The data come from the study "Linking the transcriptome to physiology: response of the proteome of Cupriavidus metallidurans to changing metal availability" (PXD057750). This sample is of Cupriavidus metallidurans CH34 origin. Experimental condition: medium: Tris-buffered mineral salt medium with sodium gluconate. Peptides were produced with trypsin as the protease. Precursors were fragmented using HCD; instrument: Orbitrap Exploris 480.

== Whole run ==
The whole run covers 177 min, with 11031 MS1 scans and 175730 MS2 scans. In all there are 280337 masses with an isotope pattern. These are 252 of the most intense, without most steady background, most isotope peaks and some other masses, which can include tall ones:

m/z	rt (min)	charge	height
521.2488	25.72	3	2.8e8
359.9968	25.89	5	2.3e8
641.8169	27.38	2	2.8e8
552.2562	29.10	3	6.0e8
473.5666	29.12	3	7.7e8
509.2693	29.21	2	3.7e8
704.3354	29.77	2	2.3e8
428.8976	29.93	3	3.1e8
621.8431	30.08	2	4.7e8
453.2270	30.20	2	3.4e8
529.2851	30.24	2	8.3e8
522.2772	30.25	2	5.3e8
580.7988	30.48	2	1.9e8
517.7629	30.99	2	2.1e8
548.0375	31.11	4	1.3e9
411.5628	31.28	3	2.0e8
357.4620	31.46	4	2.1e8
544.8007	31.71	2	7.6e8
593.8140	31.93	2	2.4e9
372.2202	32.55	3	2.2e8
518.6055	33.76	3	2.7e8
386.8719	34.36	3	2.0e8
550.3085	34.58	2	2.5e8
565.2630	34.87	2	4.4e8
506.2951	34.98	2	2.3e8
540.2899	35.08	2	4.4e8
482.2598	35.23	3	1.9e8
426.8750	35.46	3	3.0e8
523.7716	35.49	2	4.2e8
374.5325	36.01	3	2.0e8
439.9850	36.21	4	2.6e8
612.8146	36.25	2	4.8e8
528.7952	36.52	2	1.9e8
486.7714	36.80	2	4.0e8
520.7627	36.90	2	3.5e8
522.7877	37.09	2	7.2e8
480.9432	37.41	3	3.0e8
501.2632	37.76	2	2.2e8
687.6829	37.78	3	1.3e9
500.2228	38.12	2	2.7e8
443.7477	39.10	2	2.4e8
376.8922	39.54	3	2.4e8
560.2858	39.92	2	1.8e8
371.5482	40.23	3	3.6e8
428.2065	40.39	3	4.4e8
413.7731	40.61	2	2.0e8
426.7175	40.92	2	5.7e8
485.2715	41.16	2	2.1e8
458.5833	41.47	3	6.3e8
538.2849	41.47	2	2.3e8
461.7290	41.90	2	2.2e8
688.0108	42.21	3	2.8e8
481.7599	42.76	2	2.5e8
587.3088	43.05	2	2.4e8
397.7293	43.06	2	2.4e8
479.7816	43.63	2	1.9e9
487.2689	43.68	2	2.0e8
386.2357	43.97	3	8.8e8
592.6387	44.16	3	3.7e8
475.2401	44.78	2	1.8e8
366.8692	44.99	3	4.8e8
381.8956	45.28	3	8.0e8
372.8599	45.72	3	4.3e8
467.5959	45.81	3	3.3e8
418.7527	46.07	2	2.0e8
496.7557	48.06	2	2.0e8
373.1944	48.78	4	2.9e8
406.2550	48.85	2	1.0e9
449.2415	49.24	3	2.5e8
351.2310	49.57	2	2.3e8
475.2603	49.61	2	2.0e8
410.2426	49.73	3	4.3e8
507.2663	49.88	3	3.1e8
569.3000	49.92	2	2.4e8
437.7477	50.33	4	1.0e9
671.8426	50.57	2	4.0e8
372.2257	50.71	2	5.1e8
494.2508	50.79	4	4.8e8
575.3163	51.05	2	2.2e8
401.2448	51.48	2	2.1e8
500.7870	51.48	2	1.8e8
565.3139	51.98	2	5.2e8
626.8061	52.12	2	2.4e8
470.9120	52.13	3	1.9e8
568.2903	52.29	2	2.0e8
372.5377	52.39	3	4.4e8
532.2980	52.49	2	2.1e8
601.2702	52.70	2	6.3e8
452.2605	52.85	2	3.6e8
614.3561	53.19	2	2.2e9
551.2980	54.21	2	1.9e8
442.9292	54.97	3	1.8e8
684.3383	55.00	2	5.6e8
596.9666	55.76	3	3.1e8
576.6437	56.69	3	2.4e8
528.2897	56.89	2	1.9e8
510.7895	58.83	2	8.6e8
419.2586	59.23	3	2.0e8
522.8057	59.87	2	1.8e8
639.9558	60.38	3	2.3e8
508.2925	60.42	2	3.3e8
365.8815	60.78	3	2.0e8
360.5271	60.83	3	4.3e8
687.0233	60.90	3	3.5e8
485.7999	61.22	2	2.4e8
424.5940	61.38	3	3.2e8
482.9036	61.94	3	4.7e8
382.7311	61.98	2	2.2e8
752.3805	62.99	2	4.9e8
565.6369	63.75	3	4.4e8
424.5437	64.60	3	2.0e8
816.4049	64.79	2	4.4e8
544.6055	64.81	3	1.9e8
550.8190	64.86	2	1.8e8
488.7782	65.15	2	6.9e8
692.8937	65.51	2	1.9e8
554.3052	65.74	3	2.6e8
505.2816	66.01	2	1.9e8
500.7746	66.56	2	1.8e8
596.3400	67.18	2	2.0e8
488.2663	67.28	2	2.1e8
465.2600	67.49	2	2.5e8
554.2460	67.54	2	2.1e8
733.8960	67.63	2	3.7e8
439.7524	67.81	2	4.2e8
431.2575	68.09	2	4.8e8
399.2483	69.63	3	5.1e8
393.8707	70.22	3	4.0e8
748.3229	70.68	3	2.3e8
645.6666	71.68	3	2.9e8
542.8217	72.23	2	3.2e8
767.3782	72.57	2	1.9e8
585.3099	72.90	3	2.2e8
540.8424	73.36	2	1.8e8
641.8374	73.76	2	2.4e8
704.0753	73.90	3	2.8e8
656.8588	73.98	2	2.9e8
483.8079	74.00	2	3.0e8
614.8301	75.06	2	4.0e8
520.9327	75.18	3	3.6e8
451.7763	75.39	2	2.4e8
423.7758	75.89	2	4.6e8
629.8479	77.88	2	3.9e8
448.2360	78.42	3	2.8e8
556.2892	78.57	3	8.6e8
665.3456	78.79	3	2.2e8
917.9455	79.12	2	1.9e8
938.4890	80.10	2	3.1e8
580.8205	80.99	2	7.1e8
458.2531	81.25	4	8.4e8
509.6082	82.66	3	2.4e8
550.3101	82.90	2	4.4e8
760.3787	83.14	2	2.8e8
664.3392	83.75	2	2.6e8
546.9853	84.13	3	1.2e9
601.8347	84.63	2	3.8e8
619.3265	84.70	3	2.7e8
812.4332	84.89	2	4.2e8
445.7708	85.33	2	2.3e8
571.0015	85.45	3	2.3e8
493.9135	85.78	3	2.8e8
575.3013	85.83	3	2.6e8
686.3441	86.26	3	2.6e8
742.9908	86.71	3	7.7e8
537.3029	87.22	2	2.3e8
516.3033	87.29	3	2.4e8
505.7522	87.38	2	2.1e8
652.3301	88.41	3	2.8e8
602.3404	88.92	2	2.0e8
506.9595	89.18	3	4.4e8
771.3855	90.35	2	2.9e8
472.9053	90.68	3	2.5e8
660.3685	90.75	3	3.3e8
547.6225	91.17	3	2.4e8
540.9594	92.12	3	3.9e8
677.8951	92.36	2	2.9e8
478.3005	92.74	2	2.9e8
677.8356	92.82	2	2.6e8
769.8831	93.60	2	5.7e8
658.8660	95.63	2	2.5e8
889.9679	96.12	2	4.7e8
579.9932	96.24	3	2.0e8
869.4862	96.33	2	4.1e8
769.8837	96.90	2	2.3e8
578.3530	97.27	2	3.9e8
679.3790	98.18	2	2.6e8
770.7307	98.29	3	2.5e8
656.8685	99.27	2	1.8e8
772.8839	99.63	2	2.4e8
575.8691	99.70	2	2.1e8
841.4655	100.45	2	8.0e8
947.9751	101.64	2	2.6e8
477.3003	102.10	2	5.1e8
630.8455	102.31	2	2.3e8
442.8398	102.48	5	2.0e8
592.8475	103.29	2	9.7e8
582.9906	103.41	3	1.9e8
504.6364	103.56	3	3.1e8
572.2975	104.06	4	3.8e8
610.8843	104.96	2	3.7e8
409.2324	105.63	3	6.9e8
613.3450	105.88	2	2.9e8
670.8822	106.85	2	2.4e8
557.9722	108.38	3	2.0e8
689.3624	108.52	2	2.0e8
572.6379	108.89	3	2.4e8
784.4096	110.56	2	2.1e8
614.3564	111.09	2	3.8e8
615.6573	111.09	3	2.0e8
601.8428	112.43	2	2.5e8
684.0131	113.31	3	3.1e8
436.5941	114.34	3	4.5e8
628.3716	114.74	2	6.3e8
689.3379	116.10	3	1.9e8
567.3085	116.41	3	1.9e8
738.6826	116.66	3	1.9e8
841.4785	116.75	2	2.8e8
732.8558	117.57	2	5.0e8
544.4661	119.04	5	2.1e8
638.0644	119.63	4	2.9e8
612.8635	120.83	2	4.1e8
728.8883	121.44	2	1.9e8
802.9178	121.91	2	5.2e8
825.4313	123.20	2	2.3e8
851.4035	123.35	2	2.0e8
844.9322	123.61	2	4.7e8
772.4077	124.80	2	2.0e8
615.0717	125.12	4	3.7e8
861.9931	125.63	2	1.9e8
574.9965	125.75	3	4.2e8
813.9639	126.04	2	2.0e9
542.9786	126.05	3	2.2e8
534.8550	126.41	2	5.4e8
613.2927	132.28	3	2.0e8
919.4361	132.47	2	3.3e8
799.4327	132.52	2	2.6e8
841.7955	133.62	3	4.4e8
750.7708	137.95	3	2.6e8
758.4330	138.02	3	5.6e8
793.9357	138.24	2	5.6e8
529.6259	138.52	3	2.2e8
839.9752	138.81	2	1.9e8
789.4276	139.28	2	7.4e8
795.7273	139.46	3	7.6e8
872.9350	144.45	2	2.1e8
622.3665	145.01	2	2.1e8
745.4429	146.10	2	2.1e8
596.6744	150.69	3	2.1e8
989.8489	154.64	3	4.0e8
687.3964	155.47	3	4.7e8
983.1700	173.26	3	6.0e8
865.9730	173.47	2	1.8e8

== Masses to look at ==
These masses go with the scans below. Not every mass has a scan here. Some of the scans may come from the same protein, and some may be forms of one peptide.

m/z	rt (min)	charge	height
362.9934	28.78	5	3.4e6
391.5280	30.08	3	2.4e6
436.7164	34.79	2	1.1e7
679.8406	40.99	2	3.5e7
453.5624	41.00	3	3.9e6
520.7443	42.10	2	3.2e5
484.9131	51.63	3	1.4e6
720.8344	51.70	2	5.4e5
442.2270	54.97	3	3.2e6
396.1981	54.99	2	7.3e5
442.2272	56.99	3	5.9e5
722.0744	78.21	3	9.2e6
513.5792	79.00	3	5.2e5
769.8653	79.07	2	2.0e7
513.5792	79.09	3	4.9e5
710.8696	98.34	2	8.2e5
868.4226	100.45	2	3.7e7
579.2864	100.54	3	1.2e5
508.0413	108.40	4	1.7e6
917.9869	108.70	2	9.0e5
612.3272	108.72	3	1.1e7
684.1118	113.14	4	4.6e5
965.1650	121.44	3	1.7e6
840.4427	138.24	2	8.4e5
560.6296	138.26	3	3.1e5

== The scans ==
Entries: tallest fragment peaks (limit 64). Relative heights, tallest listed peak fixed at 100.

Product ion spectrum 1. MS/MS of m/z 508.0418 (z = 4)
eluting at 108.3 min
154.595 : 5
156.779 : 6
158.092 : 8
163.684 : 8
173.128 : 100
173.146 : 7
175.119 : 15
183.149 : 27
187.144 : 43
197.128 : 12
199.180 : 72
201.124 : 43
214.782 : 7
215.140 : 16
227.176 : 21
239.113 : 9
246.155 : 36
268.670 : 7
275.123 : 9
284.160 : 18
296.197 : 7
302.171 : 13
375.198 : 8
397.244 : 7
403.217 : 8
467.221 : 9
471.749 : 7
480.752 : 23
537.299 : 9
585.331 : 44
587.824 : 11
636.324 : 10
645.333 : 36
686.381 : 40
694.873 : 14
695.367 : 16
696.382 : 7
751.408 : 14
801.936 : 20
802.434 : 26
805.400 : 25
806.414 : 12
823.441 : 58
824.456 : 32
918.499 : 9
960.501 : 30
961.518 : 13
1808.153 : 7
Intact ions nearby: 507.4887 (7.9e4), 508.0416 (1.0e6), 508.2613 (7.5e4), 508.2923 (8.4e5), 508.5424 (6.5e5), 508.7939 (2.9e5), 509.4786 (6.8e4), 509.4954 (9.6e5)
ID: LLSLTLVDTIHHTPLEAR (secure, 99%)
From: Predicted hydrolase or acyltransferase (Alpha/beta hydrolase superfamily) (Rmet_0084, Q1LSA6)
Identified fragments: 175.12: y1 +R, 246.16: y2 +A, 375.20: y3 +E, 585.33: y5 +PL, 686.38: y6 +T, 823.44: y7 +H, 960.50: y8 +H, 480.75: y8^2+, 537.30: y9^2+ +I, 587.82: y10^2+ +T, 645.33: y11^2+ +D, 694.87: y12^2+ +V, 751.41: y13^2+ +L, 801.94: y14^2+ +T, 227.18: b2 +LL, 158.09: y1-NH3, 806.41: y7-NH3, 403.22: y7-H2O^2+, 471.75: y8-H2O^2+, 636.32: y11-H2O^2+, 296.20: b3-H2O, 199.18: a2, 173.13: internal LS-CO, 187.14: internal LT-CO, 197.13: internal LT-H2O, 201.12: internal LS, 215.14: internal LT, 239.11: internal HT, 275.12: internal HH, 284.16: internal SLT-H2O, 302.17: internal SLT, 467.22: internal DTIH, 802.43: y14^2+ iso1

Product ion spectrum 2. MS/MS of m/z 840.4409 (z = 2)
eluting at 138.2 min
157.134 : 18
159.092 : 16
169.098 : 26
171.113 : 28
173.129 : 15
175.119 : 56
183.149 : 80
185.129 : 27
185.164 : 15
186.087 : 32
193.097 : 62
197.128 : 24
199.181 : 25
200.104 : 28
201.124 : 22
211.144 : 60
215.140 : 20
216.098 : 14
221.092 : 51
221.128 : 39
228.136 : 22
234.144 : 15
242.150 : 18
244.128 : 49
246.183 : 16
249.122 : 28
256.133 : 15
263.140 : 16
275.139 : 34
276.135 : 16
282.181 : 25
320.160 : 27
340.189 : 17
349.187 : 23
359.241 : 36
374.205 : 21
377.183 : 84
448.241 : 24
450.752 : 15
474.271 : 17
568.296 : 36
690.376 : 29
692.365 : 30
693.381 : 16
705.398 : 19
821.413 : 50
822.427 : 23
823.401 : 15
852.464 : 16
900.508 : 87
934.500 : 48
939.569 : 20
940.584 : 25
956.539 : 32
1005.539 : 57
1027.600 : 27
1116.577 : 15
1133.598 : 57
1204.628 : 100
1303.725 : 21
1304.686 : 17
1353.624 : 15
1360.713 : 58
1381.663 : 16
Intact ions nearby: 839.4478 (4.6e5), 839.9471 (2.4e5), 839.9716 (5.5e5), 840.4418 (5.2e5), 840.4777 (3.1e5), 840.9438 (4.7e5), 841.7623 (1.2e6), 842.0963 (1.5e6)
ID: GYVGVAQAIEAFDLAR (secure, 99%)
From: Predicted hydrolase or acyltransferase (Alpha/beta hydrolase superfamily) (Rmet_0084, Q1LSA6)
Identified fragments: 175.12: y1 +R, 359.24: y3 +LA, 474.27: y4 +D, 692.37: y6 +AF, 821.41: y7 +E, 934.50: y8 +I, 1005.54: y9 +A, 1133.60: y10 +Q, 1204.63: y11 +A, 1360.71: y13 +GV, 221.09: b2 +GY, 320.16: b3 +V, 377.18: b4 +G, 1116.58: y10-NH3, 193.10: a2, 349.19: a4, 228.14: internal GVA

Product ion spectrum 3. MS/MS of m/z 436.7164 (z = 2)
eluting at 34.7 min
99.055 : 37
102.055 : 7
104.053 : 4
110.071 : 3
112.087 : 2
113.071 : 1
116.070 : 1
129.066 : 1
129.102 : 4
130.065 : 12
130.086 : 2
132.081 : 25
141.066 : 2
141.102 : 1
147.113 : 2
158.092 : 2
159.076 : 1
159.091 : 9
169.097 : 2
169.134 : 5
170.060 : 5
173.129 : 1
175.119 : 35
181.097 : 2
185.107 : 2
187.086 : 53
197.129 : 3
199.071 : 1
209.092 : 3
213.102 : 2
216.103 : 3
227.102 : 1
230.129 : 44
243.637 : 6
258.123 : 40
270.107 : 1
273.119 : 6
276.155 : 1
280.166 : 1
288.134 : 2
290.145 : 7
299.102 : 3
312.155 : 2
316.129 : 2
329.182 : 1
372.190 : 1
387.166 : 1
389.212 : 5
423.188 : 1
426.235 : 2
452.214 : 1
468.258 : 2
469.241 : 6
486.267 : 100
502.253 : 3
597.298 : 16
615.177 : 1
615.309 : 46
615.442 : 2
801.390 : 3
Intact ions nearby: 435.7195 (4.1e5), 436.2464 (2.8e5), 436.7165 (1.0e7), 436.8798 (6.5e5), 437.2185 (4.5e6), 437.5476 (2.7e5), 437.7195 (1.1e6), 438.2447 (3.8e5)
ID: AWEPVDR (secure, 99%)
From: Dihydroxy-acid dehydratase (ilvD, Q1LEH9)
Identified fragments: 175.12: y1 +R, 290.15: y2 +D, 389.21: y3 +V, 486.27: y4 +P, 243.64: y4^2+, 615.31: y5 +E, 801.39: y6 +W, 258.12: b2 +AW, 387.17: b3 +E, 158.09: y1-NH3, 273.12: y2-NH3, 372.19: y3-NH3, 468.26: y4-H2O, 469.24: y4-NH3, 597.30: y5-H2O, 230.13: a2, 169.13: internal PV-CO, 197.13: internal PV, 209.09: internal EP-H2O, 227.10: internal EP, 288.13: internal WE-CO, 312.16: internal PVD, 316.13: internal WE, 102.06: Imm-E, 112.09: Imm-R-NH3, 159.09: Imm-W

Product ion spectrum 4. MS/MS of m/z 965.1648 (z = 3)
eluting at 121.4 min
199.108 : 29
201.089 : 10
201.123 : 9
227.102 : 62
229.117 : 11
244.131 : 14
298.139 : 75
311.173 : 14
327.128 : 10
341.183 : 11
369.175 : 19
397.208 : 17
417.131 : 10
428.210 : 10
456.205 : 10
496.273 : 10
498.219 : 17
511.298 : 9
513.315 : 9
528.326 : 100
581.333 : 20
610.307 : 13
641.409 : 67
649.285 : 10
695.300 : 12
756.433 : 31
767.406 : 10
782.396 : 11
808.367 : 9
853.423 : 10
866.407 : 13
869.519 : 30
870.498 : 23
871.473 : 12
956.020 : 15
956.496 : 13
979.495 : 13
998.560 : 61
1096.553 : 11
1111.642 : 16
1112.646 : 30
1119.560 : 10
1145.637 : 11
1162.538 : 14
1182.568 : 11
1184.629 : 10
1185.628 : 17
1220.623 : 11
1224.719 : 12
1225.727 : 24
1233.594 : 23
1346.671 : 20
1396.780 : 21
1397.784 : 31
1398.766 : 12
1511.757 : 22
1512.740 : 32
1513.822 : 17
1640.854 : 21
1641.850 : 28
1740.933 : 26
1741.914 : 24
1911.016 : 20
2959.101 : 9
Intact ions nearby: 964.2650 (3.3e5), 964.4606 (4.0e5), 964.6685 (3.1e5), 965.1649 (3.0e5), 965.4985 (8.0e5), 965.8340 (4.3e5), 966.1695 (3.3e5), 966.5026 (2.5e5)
ID: ASPEAAEGGTIGLVEDGDLIEIDIPQRK (probable, 90%)
From: Dihydroxy-acid dehydratase (ilvD, Q1LEH9)
Identified fragments: 528.33: y4, 641.41: y5 +I, 756.43: y6 +D, 869.52: y7 +I, 998.56: y8 +E, 1111.64: y9 +I, 1224.72: y10 +L, 1396.78: y12 +GD, 1640.85: y14 +ED, 456.21: b5, 511.30: y4-NH3, 695.30: b8-H2O, 428.21: a5, 298.14: internal PEA, 369.18: internal PEAA, 498.22: internal PEAAE, 1397.78: y12 iso1, 1641.85: y14 iso1

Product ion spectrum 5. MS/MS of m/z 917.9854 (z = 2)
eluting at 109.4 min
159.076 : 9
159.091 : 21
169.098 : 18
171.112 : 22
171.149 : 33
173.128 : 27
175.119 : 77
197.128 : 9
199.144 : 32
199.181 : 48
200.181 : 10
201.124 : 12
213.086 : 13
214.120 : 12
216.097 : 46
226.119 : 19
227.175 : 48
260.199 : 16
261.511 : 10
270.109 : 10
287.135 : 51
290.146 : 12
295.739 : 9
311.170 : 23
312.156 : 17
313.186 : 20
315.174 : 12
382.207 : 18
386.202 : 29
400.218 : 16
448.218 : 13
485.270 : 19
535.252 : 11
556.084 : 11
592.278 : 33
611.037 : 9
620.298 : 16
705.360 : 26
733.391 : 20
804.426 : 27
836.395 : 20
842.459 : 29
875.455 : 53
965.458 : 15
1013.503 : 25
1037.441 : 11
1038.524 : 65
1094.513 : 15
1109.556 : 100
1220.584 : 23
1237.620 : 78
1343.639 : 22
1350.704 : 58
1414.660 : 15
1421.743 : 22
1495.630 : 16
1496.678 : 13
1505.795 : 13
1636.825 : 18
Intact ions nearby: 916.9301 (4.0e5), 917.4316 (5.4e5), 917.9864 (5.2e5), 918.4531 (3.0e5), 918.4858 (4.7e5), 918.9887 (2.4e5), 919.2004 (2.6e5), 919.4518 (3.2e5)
ID: VVSQALQAYAALATSADR (secure, 99%)
From: Dihydroxy-acid dehydratase (ilvD, Q1LEH9)
Identified fragments: 175.12: y1 +R, 290.15: y2 +D, 448.22: y4 +SA, 620.30: y6 +AT, 733.39: y7 +L, 804.43: y8 +A, 875.46: y9 +A, 1038.52: y10 +Y, 1109.56: y11 +A, 1237.62: y12 +Q, 1350.70: y13 +L, 1421.74: y14 +A, 1636.83: y16 +SQ, 199.14: b2 +VV, 485.27: b5 +SQA, 1220.58: y12-NH3, 171.15: a2, 159.08: internal SA, 216.10: internal SQ, 287.14: internal SQA, 313.19: internal QAL, 386.20: internal VSQA, 400.22: internal SQAL

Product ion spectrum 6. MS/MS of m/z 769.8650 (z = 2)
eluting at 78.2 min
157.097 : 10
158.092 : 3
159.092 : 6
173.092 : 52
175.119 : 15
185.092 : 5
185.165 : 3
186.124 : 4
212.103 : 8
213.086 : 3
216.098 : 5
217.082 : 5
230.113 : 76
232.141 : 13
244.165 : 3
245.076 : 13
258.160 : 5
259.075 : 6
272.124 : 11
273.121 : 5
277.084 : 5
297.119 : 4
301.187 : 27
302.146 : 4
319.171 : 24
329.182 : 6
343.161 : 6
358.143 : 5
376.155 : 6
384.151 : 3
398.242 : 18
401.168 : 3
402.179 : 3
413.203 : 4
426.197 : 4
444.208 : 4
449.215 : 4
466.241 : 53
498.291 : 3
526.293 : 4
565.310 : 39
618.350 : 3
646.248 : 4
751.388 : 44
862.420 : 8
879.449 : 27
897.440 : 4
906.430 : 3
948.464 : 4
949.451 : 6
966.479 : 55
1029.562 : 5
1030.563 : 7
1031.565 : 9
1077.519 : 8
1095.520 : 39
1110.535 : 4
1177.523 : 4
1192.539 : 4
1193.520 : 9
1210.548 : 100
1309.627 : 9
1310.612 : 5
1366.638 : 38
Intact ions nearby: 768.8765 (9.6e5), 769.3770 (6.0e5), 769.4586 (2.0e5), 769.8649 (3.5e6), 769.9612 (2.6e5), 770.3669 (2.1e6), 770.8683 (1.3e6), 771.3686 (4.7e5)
ID: TAGVDESQWVFSGR (secure, 99%)
From: Dihydroxy-acid dehydratase (ilvD, Q1LEH9)
Identified fragments: 175.12: y1 +R, 232.14: y2 +G, 319.17: y3 +S, 466.24: y4 +F, 565.31: y5 +V, 751.39: y6 +W, 879.45: y7 +Q, 966.48: y8 +S, 1095.52: y9 +E, 1210.55: y10 +D, 1309.63: y11 +V, 1366.64: y12 +G, 173.09: b2 +TA, 230.11: b3 +G, 329.18: b4 +V, 444.21: b5 +D, 158.09: y1-NH3, 302.15: y3-NH3, 449.22: y4-NH3, 862.42: y7-NH3, 948.46: y8-H2O, 949.45: y8-NH3, 1077.52: y9-H2O, 1192.54: y10-H2O, 1193.52: y10-NH3, 212.10: b3-H2O, 426.20: b5-H2O, 301.19: a4, 157.10: internal GV, 216.10: internal SQ, 217.08: internal ES, 245.08: internal DE, 272.12: internal GVD, 343.16: internal AGVD, 401.17: internal GVDE, 402.18: internal SQW, 159.09: Imm-W

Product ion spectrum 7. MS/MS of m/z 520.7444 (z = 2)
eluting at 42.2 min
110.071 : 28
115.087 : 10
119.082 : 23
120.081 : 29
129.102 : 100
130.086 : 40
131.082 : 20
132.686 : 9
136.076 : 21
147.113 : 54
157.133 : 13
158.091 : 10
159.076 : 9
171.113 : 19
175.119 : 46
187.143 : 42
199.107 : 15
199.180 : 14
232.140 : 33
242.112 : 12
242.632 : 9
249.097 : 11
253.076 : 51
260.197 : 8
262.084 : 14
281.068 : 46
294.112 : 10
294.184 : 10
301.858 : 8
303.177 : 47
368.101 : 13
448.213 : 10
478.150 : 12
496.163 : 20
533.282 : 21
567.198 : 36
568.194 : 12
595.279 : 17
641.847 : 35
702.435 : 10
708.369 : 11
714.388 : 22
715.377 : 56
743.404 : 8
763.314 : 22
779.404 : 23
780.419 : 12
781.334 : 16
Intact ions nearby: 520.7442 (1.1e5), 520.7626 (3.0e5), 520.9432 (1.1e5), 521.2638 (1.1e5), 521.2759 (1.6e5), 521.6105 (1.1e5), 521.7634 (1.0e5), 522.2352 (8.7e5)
ID: TC[+57.0215]ALFTDGR (secure, 99%)
From: Dihydroxy-acid dehydratase (ilvD, Q1LEH9)
Identified fragments: 175.12: y1 +R, 232.14: y2 +G, 448.21: y4 +TD, 595.28: y5 +F, 708.37: y6 +L, 779.40: y7 +A, 262.08: b2 +TC[+57.0215], 158.09: y1-NH3, 120.08: Imm-F

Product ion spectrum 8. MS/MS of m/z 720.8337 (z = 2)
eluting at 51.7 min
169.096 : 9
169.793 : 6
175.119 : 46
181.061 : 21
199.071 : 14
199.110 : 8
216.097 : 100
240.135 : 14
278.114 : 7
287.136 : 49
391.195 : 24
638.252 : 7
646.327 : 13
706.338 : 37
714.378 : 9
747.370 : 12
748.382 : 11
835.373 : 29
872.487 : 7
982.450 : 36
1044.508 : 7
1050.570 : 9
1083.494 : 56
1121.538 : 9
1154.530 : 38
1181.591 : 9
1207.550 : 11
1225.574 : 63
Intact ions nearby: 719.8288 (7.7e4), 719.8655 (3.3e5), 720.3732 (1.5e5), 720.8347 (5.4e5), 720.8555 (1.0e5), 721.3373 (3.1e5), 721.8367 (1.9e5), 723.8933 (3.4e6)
ID: SQAATFESLDTDR (secure, 99%)
From: Dihydroxy-acid dehydratase (ilvD, Q1LEH9)
Identified fragments: 175.12: y1 +R, 391.20: y3 +TD, 706.34: y6 +SLD, 835.37: y7 +E, 982.45: y8 +F, 1083.49: y9 +T, 1154.53: y10 +A, 1225.57: y11 +A, 216.10: b2 +SQ, 287.14: b3 +A, 1207.55: y11-H2O, 199.07: b2-NH3

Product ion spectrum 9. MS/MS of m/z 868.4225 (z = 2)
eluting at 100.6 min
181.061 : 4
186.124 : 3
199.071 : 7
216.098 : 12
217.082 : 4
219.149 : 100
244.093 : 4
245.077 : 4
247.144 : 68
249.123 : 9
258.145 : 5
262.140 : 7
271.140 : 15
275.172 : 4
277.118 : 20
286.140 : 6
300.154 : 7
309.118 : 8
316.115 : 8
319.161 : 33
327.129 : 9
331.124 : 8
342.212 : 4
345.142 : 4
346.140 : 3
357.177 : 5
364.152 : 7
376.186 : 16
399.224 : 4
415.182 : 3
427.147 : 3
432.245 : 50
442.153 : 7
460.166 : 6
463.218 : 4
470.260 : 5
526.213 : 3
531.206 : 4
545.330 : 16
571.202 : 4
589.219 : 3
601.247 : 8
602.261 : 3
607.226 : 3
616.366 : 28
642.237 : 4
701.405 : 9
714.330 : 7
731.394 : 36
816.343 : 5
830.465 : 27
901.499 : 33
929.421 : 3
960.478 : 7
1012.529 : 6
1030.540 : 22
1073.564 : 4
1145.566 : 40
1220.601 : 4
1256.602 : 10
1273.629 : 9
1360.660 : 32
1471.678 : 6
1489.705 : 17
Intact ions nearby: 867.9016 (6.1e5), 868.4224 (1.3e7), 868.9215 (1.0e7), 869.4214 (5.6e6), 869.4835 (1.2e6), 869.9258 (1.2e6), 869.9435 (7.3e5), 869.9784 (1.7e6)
ID: VFESQDEAVDAILGDK (secure, 99%)
From: Dihydroxy-acid dehydratase (ilvD, Q1LEH9)
Identified fragments: 262.14: y2 +DK, 319.16: y3 +G, 432.25: y4 +L, 545.33: y5 +I, 616.37: y6 +A, 731.39: y7 +D, 830.47: y8 +V, 901.50: y9 +A, 1030.54: y10 +E, 1145.57: y11 +D, 1273.63: y12 +Q, 1360.66: y13 +S, 1489.71: y14 +E, 247.14: b2 +VF, 376.19: b3 +E, 463.22: b4 +S, 1012.53: y10-H2O, 1256.60: y12-NH3, 1471.68: y14-H2O, 219.15: a2, 199.07: internal ES-H2O, 216.10: internal SQ, 217.08: internal ES, 244.09: internal QD, 245.08: internal DE, 249.12: internal FE-CO, 277.12: internal FE, 286.14: internal AVD, 300.15: internal EAV, 316.12: internal DEA, 327.13: internal ESQ-H2O, 331.12: internal SQD, 345.14: internal ESQ, 346.14: internal FES-H2O, 357.18: internal AVDA, 364.15: internal FES, 399.22: internal VDAI, 415.18: internal DEAV, 460.17: internal ESQD

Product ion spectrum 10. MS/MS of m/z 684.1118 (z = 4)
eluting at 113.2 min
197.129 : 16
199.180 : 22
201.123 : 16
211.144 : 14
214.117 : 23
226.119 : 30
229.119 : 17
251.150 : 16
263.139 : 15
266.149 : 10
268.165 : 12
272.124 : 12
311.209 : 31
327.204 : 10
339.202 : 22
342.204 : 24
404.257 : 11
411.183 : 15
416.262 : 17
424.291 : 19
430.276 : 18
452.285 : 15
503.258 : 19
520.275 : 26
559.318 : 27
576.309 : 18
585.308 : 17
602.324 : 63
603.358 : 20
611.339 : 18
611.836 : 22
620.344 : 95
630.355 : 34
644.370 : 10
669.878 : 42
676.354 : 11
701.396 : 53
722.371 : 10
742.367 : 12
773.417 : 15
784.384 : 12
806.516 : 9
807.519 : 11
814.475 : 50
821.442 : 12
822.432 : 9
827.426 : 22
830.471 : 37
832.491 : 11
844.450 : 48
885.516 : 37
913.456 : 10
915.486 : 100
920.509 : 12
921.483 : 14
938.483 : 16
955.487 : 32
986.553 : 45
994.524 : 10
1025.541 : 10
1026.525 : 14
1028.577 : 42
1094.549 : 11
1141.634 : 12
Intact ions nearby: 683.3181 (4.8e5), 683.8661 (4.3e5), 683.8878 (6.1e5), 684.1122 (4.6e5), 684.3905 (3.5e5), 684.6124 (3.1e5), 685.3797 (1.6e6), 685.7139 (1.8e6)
ID: IHC[+57.0215]PTLVVVGDKDEGSPVSIAEAIAR (probable, 90%)
From: Predicted hydrolase or acyltransferase (Alpha/beta hydrolase superfamily) (Rmet_0084, Q1LSA6)
Identified fragments: 430.28: y4, 559.32: y5 +E, 630.36: y6 +A, 830.47: y8 +SI, 251.15: b2 +IH, 411.18: b3 +C[+57.0215], 722.37: b6 +PTL, 821.44: b7 +V, 920.51: b8 +V

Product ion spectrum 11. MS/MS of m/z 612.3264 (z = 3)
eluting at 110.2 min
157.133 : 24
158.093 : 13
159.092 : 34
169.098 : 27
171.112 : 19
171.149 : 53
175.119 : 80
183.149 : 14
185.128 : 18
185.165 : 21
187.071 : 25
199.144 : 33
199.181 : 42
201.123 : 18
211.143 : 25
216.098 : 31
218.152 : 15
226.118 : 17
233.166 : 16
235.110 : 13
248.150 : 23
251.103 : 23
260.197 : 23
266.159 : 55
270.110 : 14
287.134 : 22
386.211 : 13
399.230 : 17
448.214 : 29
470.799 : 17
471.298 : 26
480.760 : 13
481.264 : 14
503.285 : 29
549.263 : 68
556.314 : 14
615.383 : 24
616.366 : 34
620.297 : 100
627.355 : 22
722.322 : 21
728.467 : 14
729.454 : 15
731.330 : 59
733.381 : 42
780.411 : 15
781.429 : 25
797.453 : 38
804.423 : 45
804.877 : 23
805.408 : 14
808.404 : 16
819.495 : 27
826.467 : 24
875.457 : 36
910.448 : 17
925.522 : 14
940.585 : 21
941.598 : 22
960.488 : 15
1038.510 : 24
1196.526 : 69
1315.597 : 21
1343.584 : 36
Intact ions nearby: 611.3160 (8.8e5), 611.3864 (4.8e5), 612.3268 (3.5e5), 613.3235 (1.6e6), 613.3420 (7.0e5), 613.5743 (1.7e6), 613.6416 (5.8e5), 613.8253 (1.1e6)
The same neutral mass as scan 5, in a different charge state. Shared peaks include that scan's b2, y1, y4, y6, y7, y8, y9 and y10.
ID: VVSQALQAYAALATSADR (secure, 99%)
From: Dihydroxy-acid dehydratase (ilvD, Q1LEH9)
Identified fragments: 175.12: y1 +R, 448.21: y4 +SAD, 549.26: y5 +T, 620.30: y6 +A, 733.38: y7 +L, 804.42: y8 +A, 875.46: y9 +A, 1038.51: y10 +Y, 199.14: b2 +VV, 797.45: b8, 158.09: y1-NH3, 216.10: y4-NH3^2+, 171.15: a2, 287.13: internal SQA

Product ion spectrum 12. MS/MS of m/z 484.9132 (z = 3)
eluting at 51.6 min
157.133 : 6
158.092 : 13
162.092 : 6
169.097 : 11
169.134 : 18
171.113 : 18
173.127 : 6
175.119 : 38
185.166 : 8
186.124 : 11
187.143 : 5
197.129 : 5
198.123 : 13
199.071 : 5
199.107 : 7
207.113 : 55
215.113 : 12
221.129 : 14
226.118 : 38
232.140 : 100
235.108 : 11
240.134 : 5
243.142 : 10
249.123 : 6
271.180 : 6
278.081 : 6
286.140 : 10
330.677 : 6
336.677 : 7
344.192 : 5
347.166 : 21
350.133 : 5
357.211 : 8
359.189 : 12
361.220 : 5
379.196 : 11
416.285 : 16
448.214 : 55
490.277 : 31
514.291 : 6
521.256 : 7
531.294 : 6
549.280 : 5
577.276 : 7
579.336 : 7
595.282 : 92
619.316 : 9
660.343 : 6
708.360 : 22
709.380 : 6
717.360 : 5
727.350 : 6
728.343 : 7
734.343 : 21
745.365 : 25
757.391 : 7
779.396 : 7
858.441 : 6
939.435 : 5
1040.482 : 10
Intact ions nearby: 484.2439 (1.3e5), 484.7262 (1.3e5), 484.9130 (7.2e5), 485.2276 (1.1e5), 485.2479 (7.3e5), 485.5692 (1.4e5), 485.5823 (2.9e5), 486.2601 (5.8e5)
Relative to scan 7, the neutral mass is about 412.24 Da heavier. Recurring here: scan 7's y1, y2, y4, y5, y6 and y7.
ID: GLGK[+57.0215]TC[+57.0215]ALFTDGR (uncertain, 60%); [+57.0215]-GLGKTC[+57.0215]ALFTDGR (outside chance, 10%); none of these (outside chance, 30%)
The site of the modification is ambiguous.
From: Dihydroxy-acid dehydratase (ilvD, Q1LEH9), if the peptide is right
Identified fragments for the first candidate: 175.12: y1 +R, 232.14: y2 +G, 347.17: y3 +D, 448.21: y4 +T, 595.28: y5 +F, 708.36: y6 +L, 779.40: y7 +A, 939.44: y8 +C[+57.0215], 1040.48: y9 +T, 171.11: b2 +GL, 745.37: b7, 858.44: b8 +L, 158.09: y1-NH3, 215.11: y2-NH3, 577.28: y5-H2O, 198.12: b4-H2O^2+, 727.35: b7-H2O, 728.34: b7-NH3, 221.13: internal FT-CO, 249.12: internal FT, 344.19: internal GK[+57.0215]T

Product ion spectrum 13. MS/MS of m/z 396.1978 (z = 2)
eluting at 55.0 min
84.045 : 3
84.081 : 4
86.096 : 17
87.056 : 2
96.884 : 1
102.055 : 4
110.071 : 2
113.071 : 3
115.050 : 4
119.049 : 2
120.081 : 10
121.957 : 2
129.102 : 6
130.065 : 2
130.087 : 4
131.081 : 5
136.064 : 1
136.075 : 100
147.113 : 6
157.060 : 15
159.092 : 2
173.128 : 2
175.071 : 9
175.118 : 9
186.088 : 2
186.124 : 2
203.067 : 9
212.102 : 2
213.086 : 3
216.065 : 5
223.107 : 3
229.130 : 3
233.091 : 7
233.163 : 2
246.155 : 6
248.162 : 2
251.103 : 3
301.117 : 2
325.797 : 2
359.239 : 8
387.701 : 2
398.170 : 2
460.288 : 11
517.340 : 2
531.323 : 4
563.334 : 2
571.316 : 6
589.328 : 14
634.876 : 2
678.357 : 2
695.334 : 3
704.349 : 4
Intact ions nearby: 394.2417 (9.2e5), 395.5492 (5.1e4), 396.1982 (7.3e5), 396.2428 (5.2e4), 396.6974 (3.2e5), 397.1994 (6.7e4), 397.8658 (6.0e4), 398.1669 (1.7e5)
ID: SDETLAR (secure, 99%)
From: Dihydroxy-acid dehydratase (ilvD, Q1LEH9)
Identified fragments: 175.12: y1 +R, 246.16: y2 +A, 359.24: y3 +L, 460.29: y4 +T, 589.33: y5 +E, 704.35: y6 +D, 203.07: b2 +SD, 229.13: y2-NH3, 571.32: y5-H2O, 175.07: a2, 84.05: Imm-E-H2O, 86.10: Imm-L/I, 102.06: Imm-E

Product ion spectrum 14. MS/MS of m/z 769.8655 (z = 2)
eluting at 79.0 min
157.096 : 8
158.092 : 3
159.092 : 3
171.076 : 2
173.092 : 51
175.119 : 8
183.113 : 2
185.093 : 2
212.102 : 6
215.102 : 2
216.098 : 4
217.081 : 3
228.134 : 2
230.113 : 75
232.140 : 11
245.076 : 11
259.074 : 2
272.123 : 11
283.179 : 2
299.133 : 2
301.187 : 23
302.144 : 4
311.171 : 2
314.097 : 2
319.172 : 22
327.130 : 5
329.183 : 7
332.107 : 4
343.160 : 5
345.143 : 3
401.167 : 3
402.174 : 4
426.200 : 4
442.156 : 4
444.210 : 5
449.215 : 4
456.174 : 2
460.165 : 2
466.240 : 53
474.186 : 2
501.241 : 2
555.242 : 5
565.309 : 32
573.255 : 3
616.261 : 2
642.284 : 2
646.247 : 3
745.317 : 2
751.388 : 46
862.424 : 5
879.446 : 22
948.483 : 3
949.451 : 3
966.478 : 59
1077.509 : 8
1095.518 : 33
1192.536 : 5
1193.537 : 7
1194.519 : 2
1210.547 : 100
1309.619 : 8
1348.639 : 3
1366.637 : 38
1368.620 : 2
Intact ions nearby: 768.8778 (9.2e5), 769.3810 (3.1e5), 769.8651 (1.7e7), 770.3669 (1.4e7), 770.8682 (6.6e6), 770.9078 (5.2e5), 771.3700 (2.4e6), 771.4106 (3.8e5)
The same precursor as scan 6. Recurring here: scan 6's y5, y6, y7, y8, y9, y10, y11 and y12.
ID: TAGVDESQWVFSGR (secure, 99%)
From: Dihydroxy-acid dehydratase (ilvD, Q1LEH9)
Identified fragments: 175.12: y1 +R, 232.14: y2 +G, 319.17: y3 +S, 466.24: y4 +F, 565.31: y5 +V, 751.39: y6 +W, 879.45: y7 +Q, 966.48: y8 +S, 1095.52: y9 +E, 1210.55: y10 +D, 1309.62: y11 +V, 1366.64: y12 +G, 173.09: b2 +TA, 230.11: b3 +G, 329.18: b4 +V, 444.21: b5 +D, 573.26: b6 +E, 158.09: y1-NH3, 302.14: y3-NH3, 449.22: y4-NH3, 862.42: y7-NH3, 949.45: y8-NH3, 1077.51: y9-H2O, 1192.54: y10-H2O, 212.10: b3-H2O, 311.17: b4-H2O, 426.20: b5-H2O, 555.24: b6-H2O, 301.19: a4, 157.10: internal GV, 215.10: internal VD, 216.10: internal SQ, 217.08: internal ES, 228.13: internal AGV, 245.08: internal DE, 272.12: internal GVD, 314.10: internal DES-H2O, 327.13: internal ESQ-H2O, 332.11: internal DES, 343.16: internal AGVD, 345.14: internal ESQ, 401.17: internal GVDE, 402.17: internal SQW, 460.17: internal DESQ, 501.24: internal SQWV, 159.09: Imm-W, 1193.54: y10-H2O iso1

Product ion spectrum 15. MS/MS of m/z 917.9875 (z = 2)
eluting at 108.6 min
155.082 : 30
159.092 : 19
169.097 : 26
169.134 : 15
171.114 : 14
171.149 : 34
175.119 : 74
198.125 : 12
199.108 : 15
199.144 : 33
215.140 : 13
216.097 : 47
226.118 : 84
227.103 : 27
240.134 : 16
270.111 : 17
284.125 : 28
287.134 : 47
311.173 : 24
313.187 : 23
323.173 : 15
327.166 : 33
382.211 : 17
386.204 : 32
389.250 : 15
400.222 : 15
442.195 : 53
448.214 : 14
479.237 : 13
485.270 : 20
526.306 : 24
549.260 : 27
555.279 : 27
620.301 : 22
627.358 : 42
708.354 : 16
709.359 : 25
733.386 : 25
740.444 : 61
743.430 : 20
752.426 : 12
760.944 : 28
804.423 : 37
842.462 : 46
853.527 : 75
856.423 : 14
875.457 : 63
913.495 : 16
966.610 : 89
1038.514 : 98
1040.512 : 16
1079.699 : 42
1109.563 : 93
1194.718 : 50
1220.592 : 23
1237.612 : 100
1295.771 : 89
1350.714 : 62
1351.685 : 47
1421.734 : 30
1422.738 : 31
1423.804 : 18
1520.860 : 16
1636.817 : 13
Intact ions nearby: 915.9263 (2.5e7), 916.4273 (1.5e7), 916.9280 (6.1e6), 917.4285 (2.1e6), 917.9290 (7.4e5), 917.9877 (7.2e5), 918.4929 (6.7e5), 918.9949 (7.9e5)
Same neutral mass as scan 11, at another charge, but 2 min earlier. Shared peaks include that scan's y1, y4, y5, y6, y7, y8, y9 and y10.
ID: VVSQALQAYAALATSADR (secure, 99%)
From: Dihydroxy-acid dehydratase (ilvD, Q1LEH9)
Identified fragments: 175.12: y1 +R, 448.21: y4 +SAD, 549.26: y5 +T, 620.30: y6 +A, 733.39: y7 +L, 804.42: y8 +A, 875.46: y9 +A, 1038.51: y10 +Y, 1109.56: y11 +A, 555.28: y11^2+, 1237.61: y12 +Q, 1350.71: y13 +L, 1421.73: y14 +A, 1636.82: y16 +SQ, 199.14: b2 +VV, 485.27: b5 +SQA, 1220.59: y12-NH3, 171.15: a2, 287.13: internal SQA, 313.19: internal QAL, 386.20: internal VSQA, 1422.74: y14 iso1

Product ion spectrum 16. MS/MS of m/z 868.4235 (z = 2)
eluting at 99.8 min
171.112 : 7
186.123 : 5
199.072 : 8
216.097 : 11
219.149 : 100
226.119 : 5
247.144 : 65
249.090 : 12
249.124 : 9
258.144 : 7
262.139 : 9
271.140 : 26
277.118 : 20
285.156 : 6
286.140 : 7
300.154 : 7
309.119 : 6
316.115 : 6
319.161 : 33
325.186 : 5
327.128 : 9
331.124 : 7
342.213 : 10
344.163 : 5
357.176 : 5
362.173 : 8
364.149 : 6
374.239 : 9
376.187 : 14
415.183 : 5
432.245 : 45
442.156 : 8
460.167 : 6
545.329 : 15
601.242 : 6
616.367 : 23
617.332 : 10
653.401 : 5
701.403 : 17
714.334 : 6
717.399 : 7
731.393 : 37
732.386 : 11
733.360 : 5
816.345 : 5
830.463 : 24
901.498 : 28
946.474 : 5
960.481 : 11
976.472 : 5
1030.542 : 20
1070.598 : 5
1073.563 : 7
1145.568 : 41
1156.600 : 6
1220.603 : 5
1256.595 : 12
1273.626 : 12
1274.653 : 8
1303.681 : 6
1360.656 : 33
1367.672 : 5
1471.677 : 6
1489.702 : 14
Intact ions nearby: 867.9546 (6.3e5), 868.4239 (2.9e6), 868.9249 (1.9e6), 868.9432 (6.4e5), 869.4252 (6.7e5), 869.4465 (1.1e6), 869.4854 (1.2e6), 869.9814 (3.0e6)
The same precursor as scan 9. The peaks in common include that scan's y7, y8, y9, y10, y11, y12, y13 and y14.
ID: VFESQDEAVDAILGDK (secure, 99%)
From: Dihydroxy-acid dehydratase (ilvD, Q1LEH9)
Identified fragments: 262.14: y2 +DK, 319.16: y3 +G, 432.25: y4 +L, 545.33: y5 +I, 616.37: y6 +A, 731.39: y7 +D, 830.46: y8 +V, 901.50: y9 +A, 1030.54: y10 +E, 1145.57: y11 +D, 1273.63: y12 +Q, 1360.66: y13 +S, 1489.70: y14 +E, 247.14: b2 +VF, 376.19: b3 +E, 1256.60: y12-NH3, 1471.68: y14-H2O, 219.15: a2, 171.11: internal AV, 216.10: internal SQ, 249.12: internal FE-CO, 277.12: internal FE, 286.14: internal AVD, 300.15: internal EAV, 316.12: internal DEA, 331.12: internal SQD, 357.18: internal AVDA, 364.15: internal FES, 415.18: internal DEAV, 460.17: internal ESQD

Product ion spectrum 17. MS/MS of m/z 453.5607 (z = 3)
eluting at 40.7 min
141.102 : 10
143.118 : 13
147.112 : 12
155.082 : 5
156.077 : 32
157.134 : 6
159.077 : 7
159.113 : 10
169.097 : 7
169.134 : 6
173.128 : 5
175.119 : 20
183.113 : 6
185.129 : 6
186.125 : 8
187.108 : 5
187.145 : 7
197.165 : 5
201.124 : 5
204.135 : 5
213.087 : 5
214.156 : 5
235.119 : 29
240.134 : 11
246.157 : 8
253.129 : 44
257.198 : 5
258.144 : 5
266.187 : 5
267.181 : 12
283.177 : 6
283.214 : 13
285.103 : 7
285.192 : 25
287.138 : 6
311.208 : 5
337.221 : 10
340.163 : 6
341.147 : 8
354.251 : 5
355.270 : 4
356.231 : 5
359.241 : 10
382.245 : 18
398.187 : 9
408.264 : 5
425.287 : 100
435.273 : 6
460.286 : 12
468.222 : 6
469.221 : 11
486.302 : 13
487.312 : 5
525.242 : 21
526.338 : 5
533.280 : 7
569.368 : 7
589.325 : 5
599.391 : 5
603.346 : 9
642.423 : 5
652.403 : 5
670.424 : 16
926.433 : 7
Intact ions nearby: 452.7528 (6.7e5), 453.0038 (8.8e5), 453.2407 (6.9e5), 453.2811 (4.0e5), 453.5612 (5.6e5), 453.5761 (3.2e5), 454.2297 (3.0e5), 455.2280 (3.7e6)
Relative to scan 13, this peptide measures about 567.28 Da heavier. Recurring here: that scan's y1, y2, y3, y4 and y5.
ID: M[+15.9949]HLAVSDETLAR (probable, 85%); none of these (outside chance, 15%)
From: Dihydroxy-acid dehydratase (ilvD, Q1LEH9)
Identified fragments: 175.12: y1 +R, 246.16: y2 +A, 359.24: y3 +L, 460.29: y4 +T, 589.33: y5 +E, 285.10: b2 +M[+15.9949]H, 398.19: b3 +L, 469.22: b4 +A, 235.12: b4^2+

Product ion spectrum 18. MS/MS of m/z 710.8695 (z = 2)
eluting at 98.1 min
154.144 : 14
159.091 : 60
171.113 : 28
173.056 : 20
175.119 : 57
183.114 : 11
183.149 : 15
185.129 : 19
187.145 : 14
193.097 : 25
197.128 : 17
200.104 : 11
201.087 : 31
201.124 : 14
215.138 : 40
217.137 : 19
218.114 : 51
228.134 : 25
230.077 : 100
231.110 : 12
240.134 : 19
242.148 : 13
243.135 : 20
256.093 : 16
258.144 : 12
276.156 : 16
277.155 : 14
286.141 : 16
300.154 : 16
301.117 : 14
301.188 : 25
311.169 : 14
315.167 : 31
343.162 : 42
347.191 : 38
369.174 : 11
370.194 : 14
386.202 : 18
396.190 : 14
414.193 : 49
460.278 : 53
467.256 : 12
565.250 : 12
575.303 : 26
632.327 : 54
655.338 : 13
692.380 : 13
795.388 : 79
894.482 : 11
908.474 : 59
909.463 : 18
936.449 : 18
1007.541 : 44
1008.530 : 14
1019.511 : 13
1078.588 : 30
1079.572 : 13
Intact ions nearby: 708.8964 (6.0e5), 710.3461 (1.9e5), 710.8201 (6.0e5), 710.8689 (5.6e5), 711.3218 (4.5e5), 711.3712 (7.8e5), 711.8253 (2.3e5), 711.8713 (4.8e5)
ID: DGGLAVLYGN[+0.9840]LAEK (secure, 99%)
From: Dihydroxy-acid dehydratase (ilvD, Q1LEH9)
Identified fragments: 276.16: y2 +EK, 347.19: y3 +A, 460.28: y4 +L, 575.30: y5 +N[+0.9840], 632.33: y6 +G, 795.39: y7 +Y, 908.47: y8 +L, 1007.54: y9 +V, 1078.59: y10 +A, 173.06: b2 +DG, 230.08: b3 +G, 343.16: b4 +L, 414.19: b5 +A, 258.14: y2-H2O, 396.19: b5-H2O, 315.17: a4, 386.20: a5, 171.11: internal GL, 185.13: internal LA, 201.09: internal AE, 228.13: internal GGL, 242.15: internal GLA, 277.16: internal LY, 286.14: internal GN[+0.9840]L, 300.15: internal N[+0.9840]LA

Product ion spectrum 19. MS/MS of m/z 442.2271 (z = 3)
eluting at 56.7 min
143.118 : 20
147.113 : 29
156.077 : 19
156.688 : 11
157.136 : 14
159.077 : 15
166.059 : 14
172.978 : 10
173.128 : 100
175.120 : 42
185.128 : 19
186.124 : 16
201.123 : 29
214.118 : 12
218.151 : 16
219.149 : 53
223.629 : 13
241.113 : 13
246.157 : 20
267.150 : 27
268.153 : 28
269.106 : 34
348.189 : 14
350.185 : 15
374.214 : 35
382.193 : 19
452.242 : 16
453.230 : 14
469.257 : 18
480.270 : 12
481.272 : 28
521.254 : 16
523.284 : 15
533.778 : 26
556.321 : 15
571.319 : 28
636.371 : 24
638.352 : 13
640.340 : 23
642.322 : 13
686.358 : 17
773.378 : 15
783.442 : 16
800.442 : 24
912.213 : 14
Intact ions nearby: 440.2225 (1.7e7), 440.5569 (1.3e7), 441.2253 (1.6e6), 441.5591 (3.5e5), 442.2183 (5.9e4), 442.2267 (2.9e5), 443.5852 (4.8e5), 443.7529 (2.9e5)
ID: MHLAVSDET[-18.0106]LAR (uncertain, 60%); MHLAVSDE[-18.0106]TLAR (outside chance, 20%); MHLAVSD[-18.0106]ETLAR (outside chance, 10%)
The site of the modification is ambiguous.
From: Dihydroxy-acid dehydratase (ilvD, Q1LEH9)
Identified fragments for the first candidate: 175.12: y1 +R, 246.16: y2 +A, 571.32: y5 +ET[-18.0106]L, 686.36: y6 +D, 773.38: y7 +S, 269.11: b2 +MH, 382.19: b3 +L, 453.23: b4 +A, 241.11: a2

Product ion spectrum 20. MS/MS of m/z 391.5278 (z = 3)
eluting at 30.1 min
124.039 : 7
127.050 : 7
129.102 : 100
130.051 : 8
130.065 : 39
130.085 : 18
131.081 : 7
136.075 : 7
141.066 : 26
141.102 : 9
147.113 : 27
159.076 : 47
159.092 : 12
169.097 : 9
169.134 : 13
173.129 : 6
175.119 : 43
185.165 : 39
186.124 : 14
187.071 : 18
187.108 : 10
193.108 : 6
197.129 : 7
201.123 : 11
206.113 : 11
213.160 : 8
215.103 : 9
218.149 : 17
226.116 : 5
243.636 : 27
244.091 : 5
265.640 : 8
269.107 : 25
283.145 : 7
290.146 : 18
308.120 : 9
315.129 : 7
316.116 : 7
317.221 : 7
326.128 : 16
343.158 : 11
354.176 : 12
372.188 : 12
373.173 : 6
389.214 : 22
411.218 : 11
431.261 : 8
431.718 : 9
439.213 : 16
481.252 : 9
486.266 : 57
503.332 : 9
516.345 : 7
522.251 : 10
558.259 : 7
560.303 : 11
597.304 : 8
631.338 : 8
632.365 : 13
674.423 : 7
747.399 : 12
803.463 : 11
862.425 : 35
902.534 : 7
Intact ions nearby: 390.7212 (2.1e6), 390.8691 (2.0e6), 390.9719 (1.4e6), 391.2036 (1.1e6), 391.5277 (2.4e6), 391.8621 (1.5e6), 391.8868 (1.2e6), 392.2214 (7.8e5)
Compared with scan 3, the neutral mass is about 300.14 Da heavier. The peaks in common include scan 3's y1, y2, y3, y4 and y4^2+. Shifted by that mass: that scan's b2 to 558.26 (b5 here).
ID: GDKAWEPVDR (secure, 99%)
From: Dihydroxy-acid dehydratase (ilvD, Q1LEH9)
Identified fragments: 175.12: y1 +R, 290.15: y2 +D, 389.21: y3 +V, 486.27: y4 +P, 243.64: y4^2+, 372.19: b4, 558.26: b5 +W, 597.30: y5-H2O, 354.18: b4-H2O, 159.09: Imm-W

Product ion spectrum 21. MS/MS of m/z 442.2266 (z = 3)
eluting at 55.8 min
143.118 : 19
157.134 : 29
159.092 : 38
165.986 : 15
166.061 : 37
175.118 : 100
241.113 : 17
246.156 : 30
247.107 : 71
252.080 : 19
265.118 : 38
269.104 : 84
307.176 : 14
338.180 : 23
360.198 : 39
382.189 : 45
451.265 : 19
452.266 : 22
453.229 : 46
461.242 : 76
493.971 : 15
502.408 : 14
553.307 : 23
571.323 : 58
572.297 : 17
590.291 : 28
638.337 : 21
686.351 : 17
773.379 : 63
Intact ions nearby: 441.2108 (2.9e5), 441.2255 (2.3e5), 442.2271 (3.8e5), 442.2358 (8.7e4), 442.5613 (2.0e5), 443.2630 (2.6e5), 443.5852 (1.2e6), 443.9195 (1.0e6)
ID: MHLAVSDET[-18.0106]LAR (favoured, 65%); MHLAVSDE[-18.0106]TLAR (outside chance, 25%)
The site of the modification is ambiguous.
From: Dihydroxy-acid dehydratase (ilvD, Q1LEH9)
Identified fragments for the first candidate: 175.12: y1 +R, 246.16: y2 +A, 571.32: y5 +ET[-18.0106]L, 686.35: y6 +D, 773.38: y7 +S, 269.10: b2 +MH, 382.19: b3 +L, 453.23: b4 +A, 553.31: y5-H2O, 241.11: a2

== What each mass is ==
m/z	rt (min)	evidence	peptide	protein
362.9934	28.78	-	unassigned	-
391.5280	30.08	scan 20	GDKAWEPVDR	ilvD
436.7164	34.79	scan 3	AWEPVDR	ilvD
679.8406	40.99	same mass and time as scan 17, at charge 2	M[+15.9949]HLAVSDETLAR	ilvD
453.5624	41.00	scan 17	M[+15.9949]HLAVSDETLAR	ilvD
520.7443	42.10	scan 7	TC[+57.0215]ALFTDGR	ilvD
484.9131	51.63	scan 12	GLGK[+57.0215]TC[+57.0215]ALFTDGR (uncertain)	ilvD, if the peptide is right
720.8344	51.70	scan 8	SQAATFESLDTDR	ilvD
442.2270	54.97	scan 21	MHLAVSDET[-18.0106]LAR (site uncertain)	ilvD
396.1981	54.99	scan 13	SDETLAR	ilvD
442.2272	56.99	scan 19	MHLAVSDET[-18.0106]LAR (site uncertain)	ilvD
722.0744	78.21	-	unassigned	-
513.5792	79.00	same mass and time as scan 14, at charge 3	TAGVDESQWVFSGR	ilvD
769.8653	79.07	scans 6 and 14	TAGVDESQWVFSGR	ilvD
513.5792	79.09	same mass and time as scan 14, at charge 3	TAGVDESQWVFSGR	ilvD
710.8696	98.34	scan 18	DGGLAVLYGN[+0.9840]LAEK	ilvD
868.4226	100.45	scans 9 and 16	VFESQDEAVDAILGDK	ilvD
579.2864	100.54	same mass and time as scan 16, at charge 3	VFESQDEAVDAILGDK	ilvD
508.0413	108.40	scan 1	LLSLTLVDTIHHTPLEAR	Predicted hydrolase or acyltransferase (Alpha/beta hydrolase superfamily) (Q1LSA6)
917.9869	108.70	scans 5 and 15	VVSQALQAYAALATSADR	ilvD
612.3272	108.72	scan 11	VVSQALQAYAALATSADR	ilvD
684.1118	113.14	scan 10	IHC[+57.0215]PTLVVVGDKDEGSPVSIAEAIAR	Predicted hydrolase or acyltransferase (Alpha/beta hydrolase superfamily) (Q1LSA6)
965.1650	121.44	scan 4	ASPEAAEGGTIGLVEDGDLIEIDIPQRK	ilvD
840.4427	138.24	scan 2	GYVGVAQAIEAFDLAR	Predicted hydrolase or acyltransferase (Alpha/beta hydrolase superfamily) (Q1LSA6)
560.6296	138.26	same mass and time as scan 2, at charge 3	GYVGVAQAIEAFDLAR	Predicted hydrolase or acyltransferase (Alpha/beta hydrolase superfamily) (Q1LSA6)

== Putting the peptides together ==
- Scans 1, 2 and 10: 3 peptides of Predicted hydrolase or acyltransferase (Alpha/beta hydrolase superfamily) (Rmet_0084, Q1LSA6). These scans cover residues 122-139, 192-207 and 212-237 of its 282 residues.
- Scans 3, 4, 5, 6, 7, 8, 9, 11, 13, 14, 15, 16, 17, 18, 19, 20 and 21: 11 peptides of Dihydroxy-acid dehydratase (ilvD, Q1LEH9). These scans cover residues 395-407, 422-435, 441-454, 457-472, 510-518, 531-570, 579-588 and 591-608 of its 620 residues. Scan 12 may belong here too.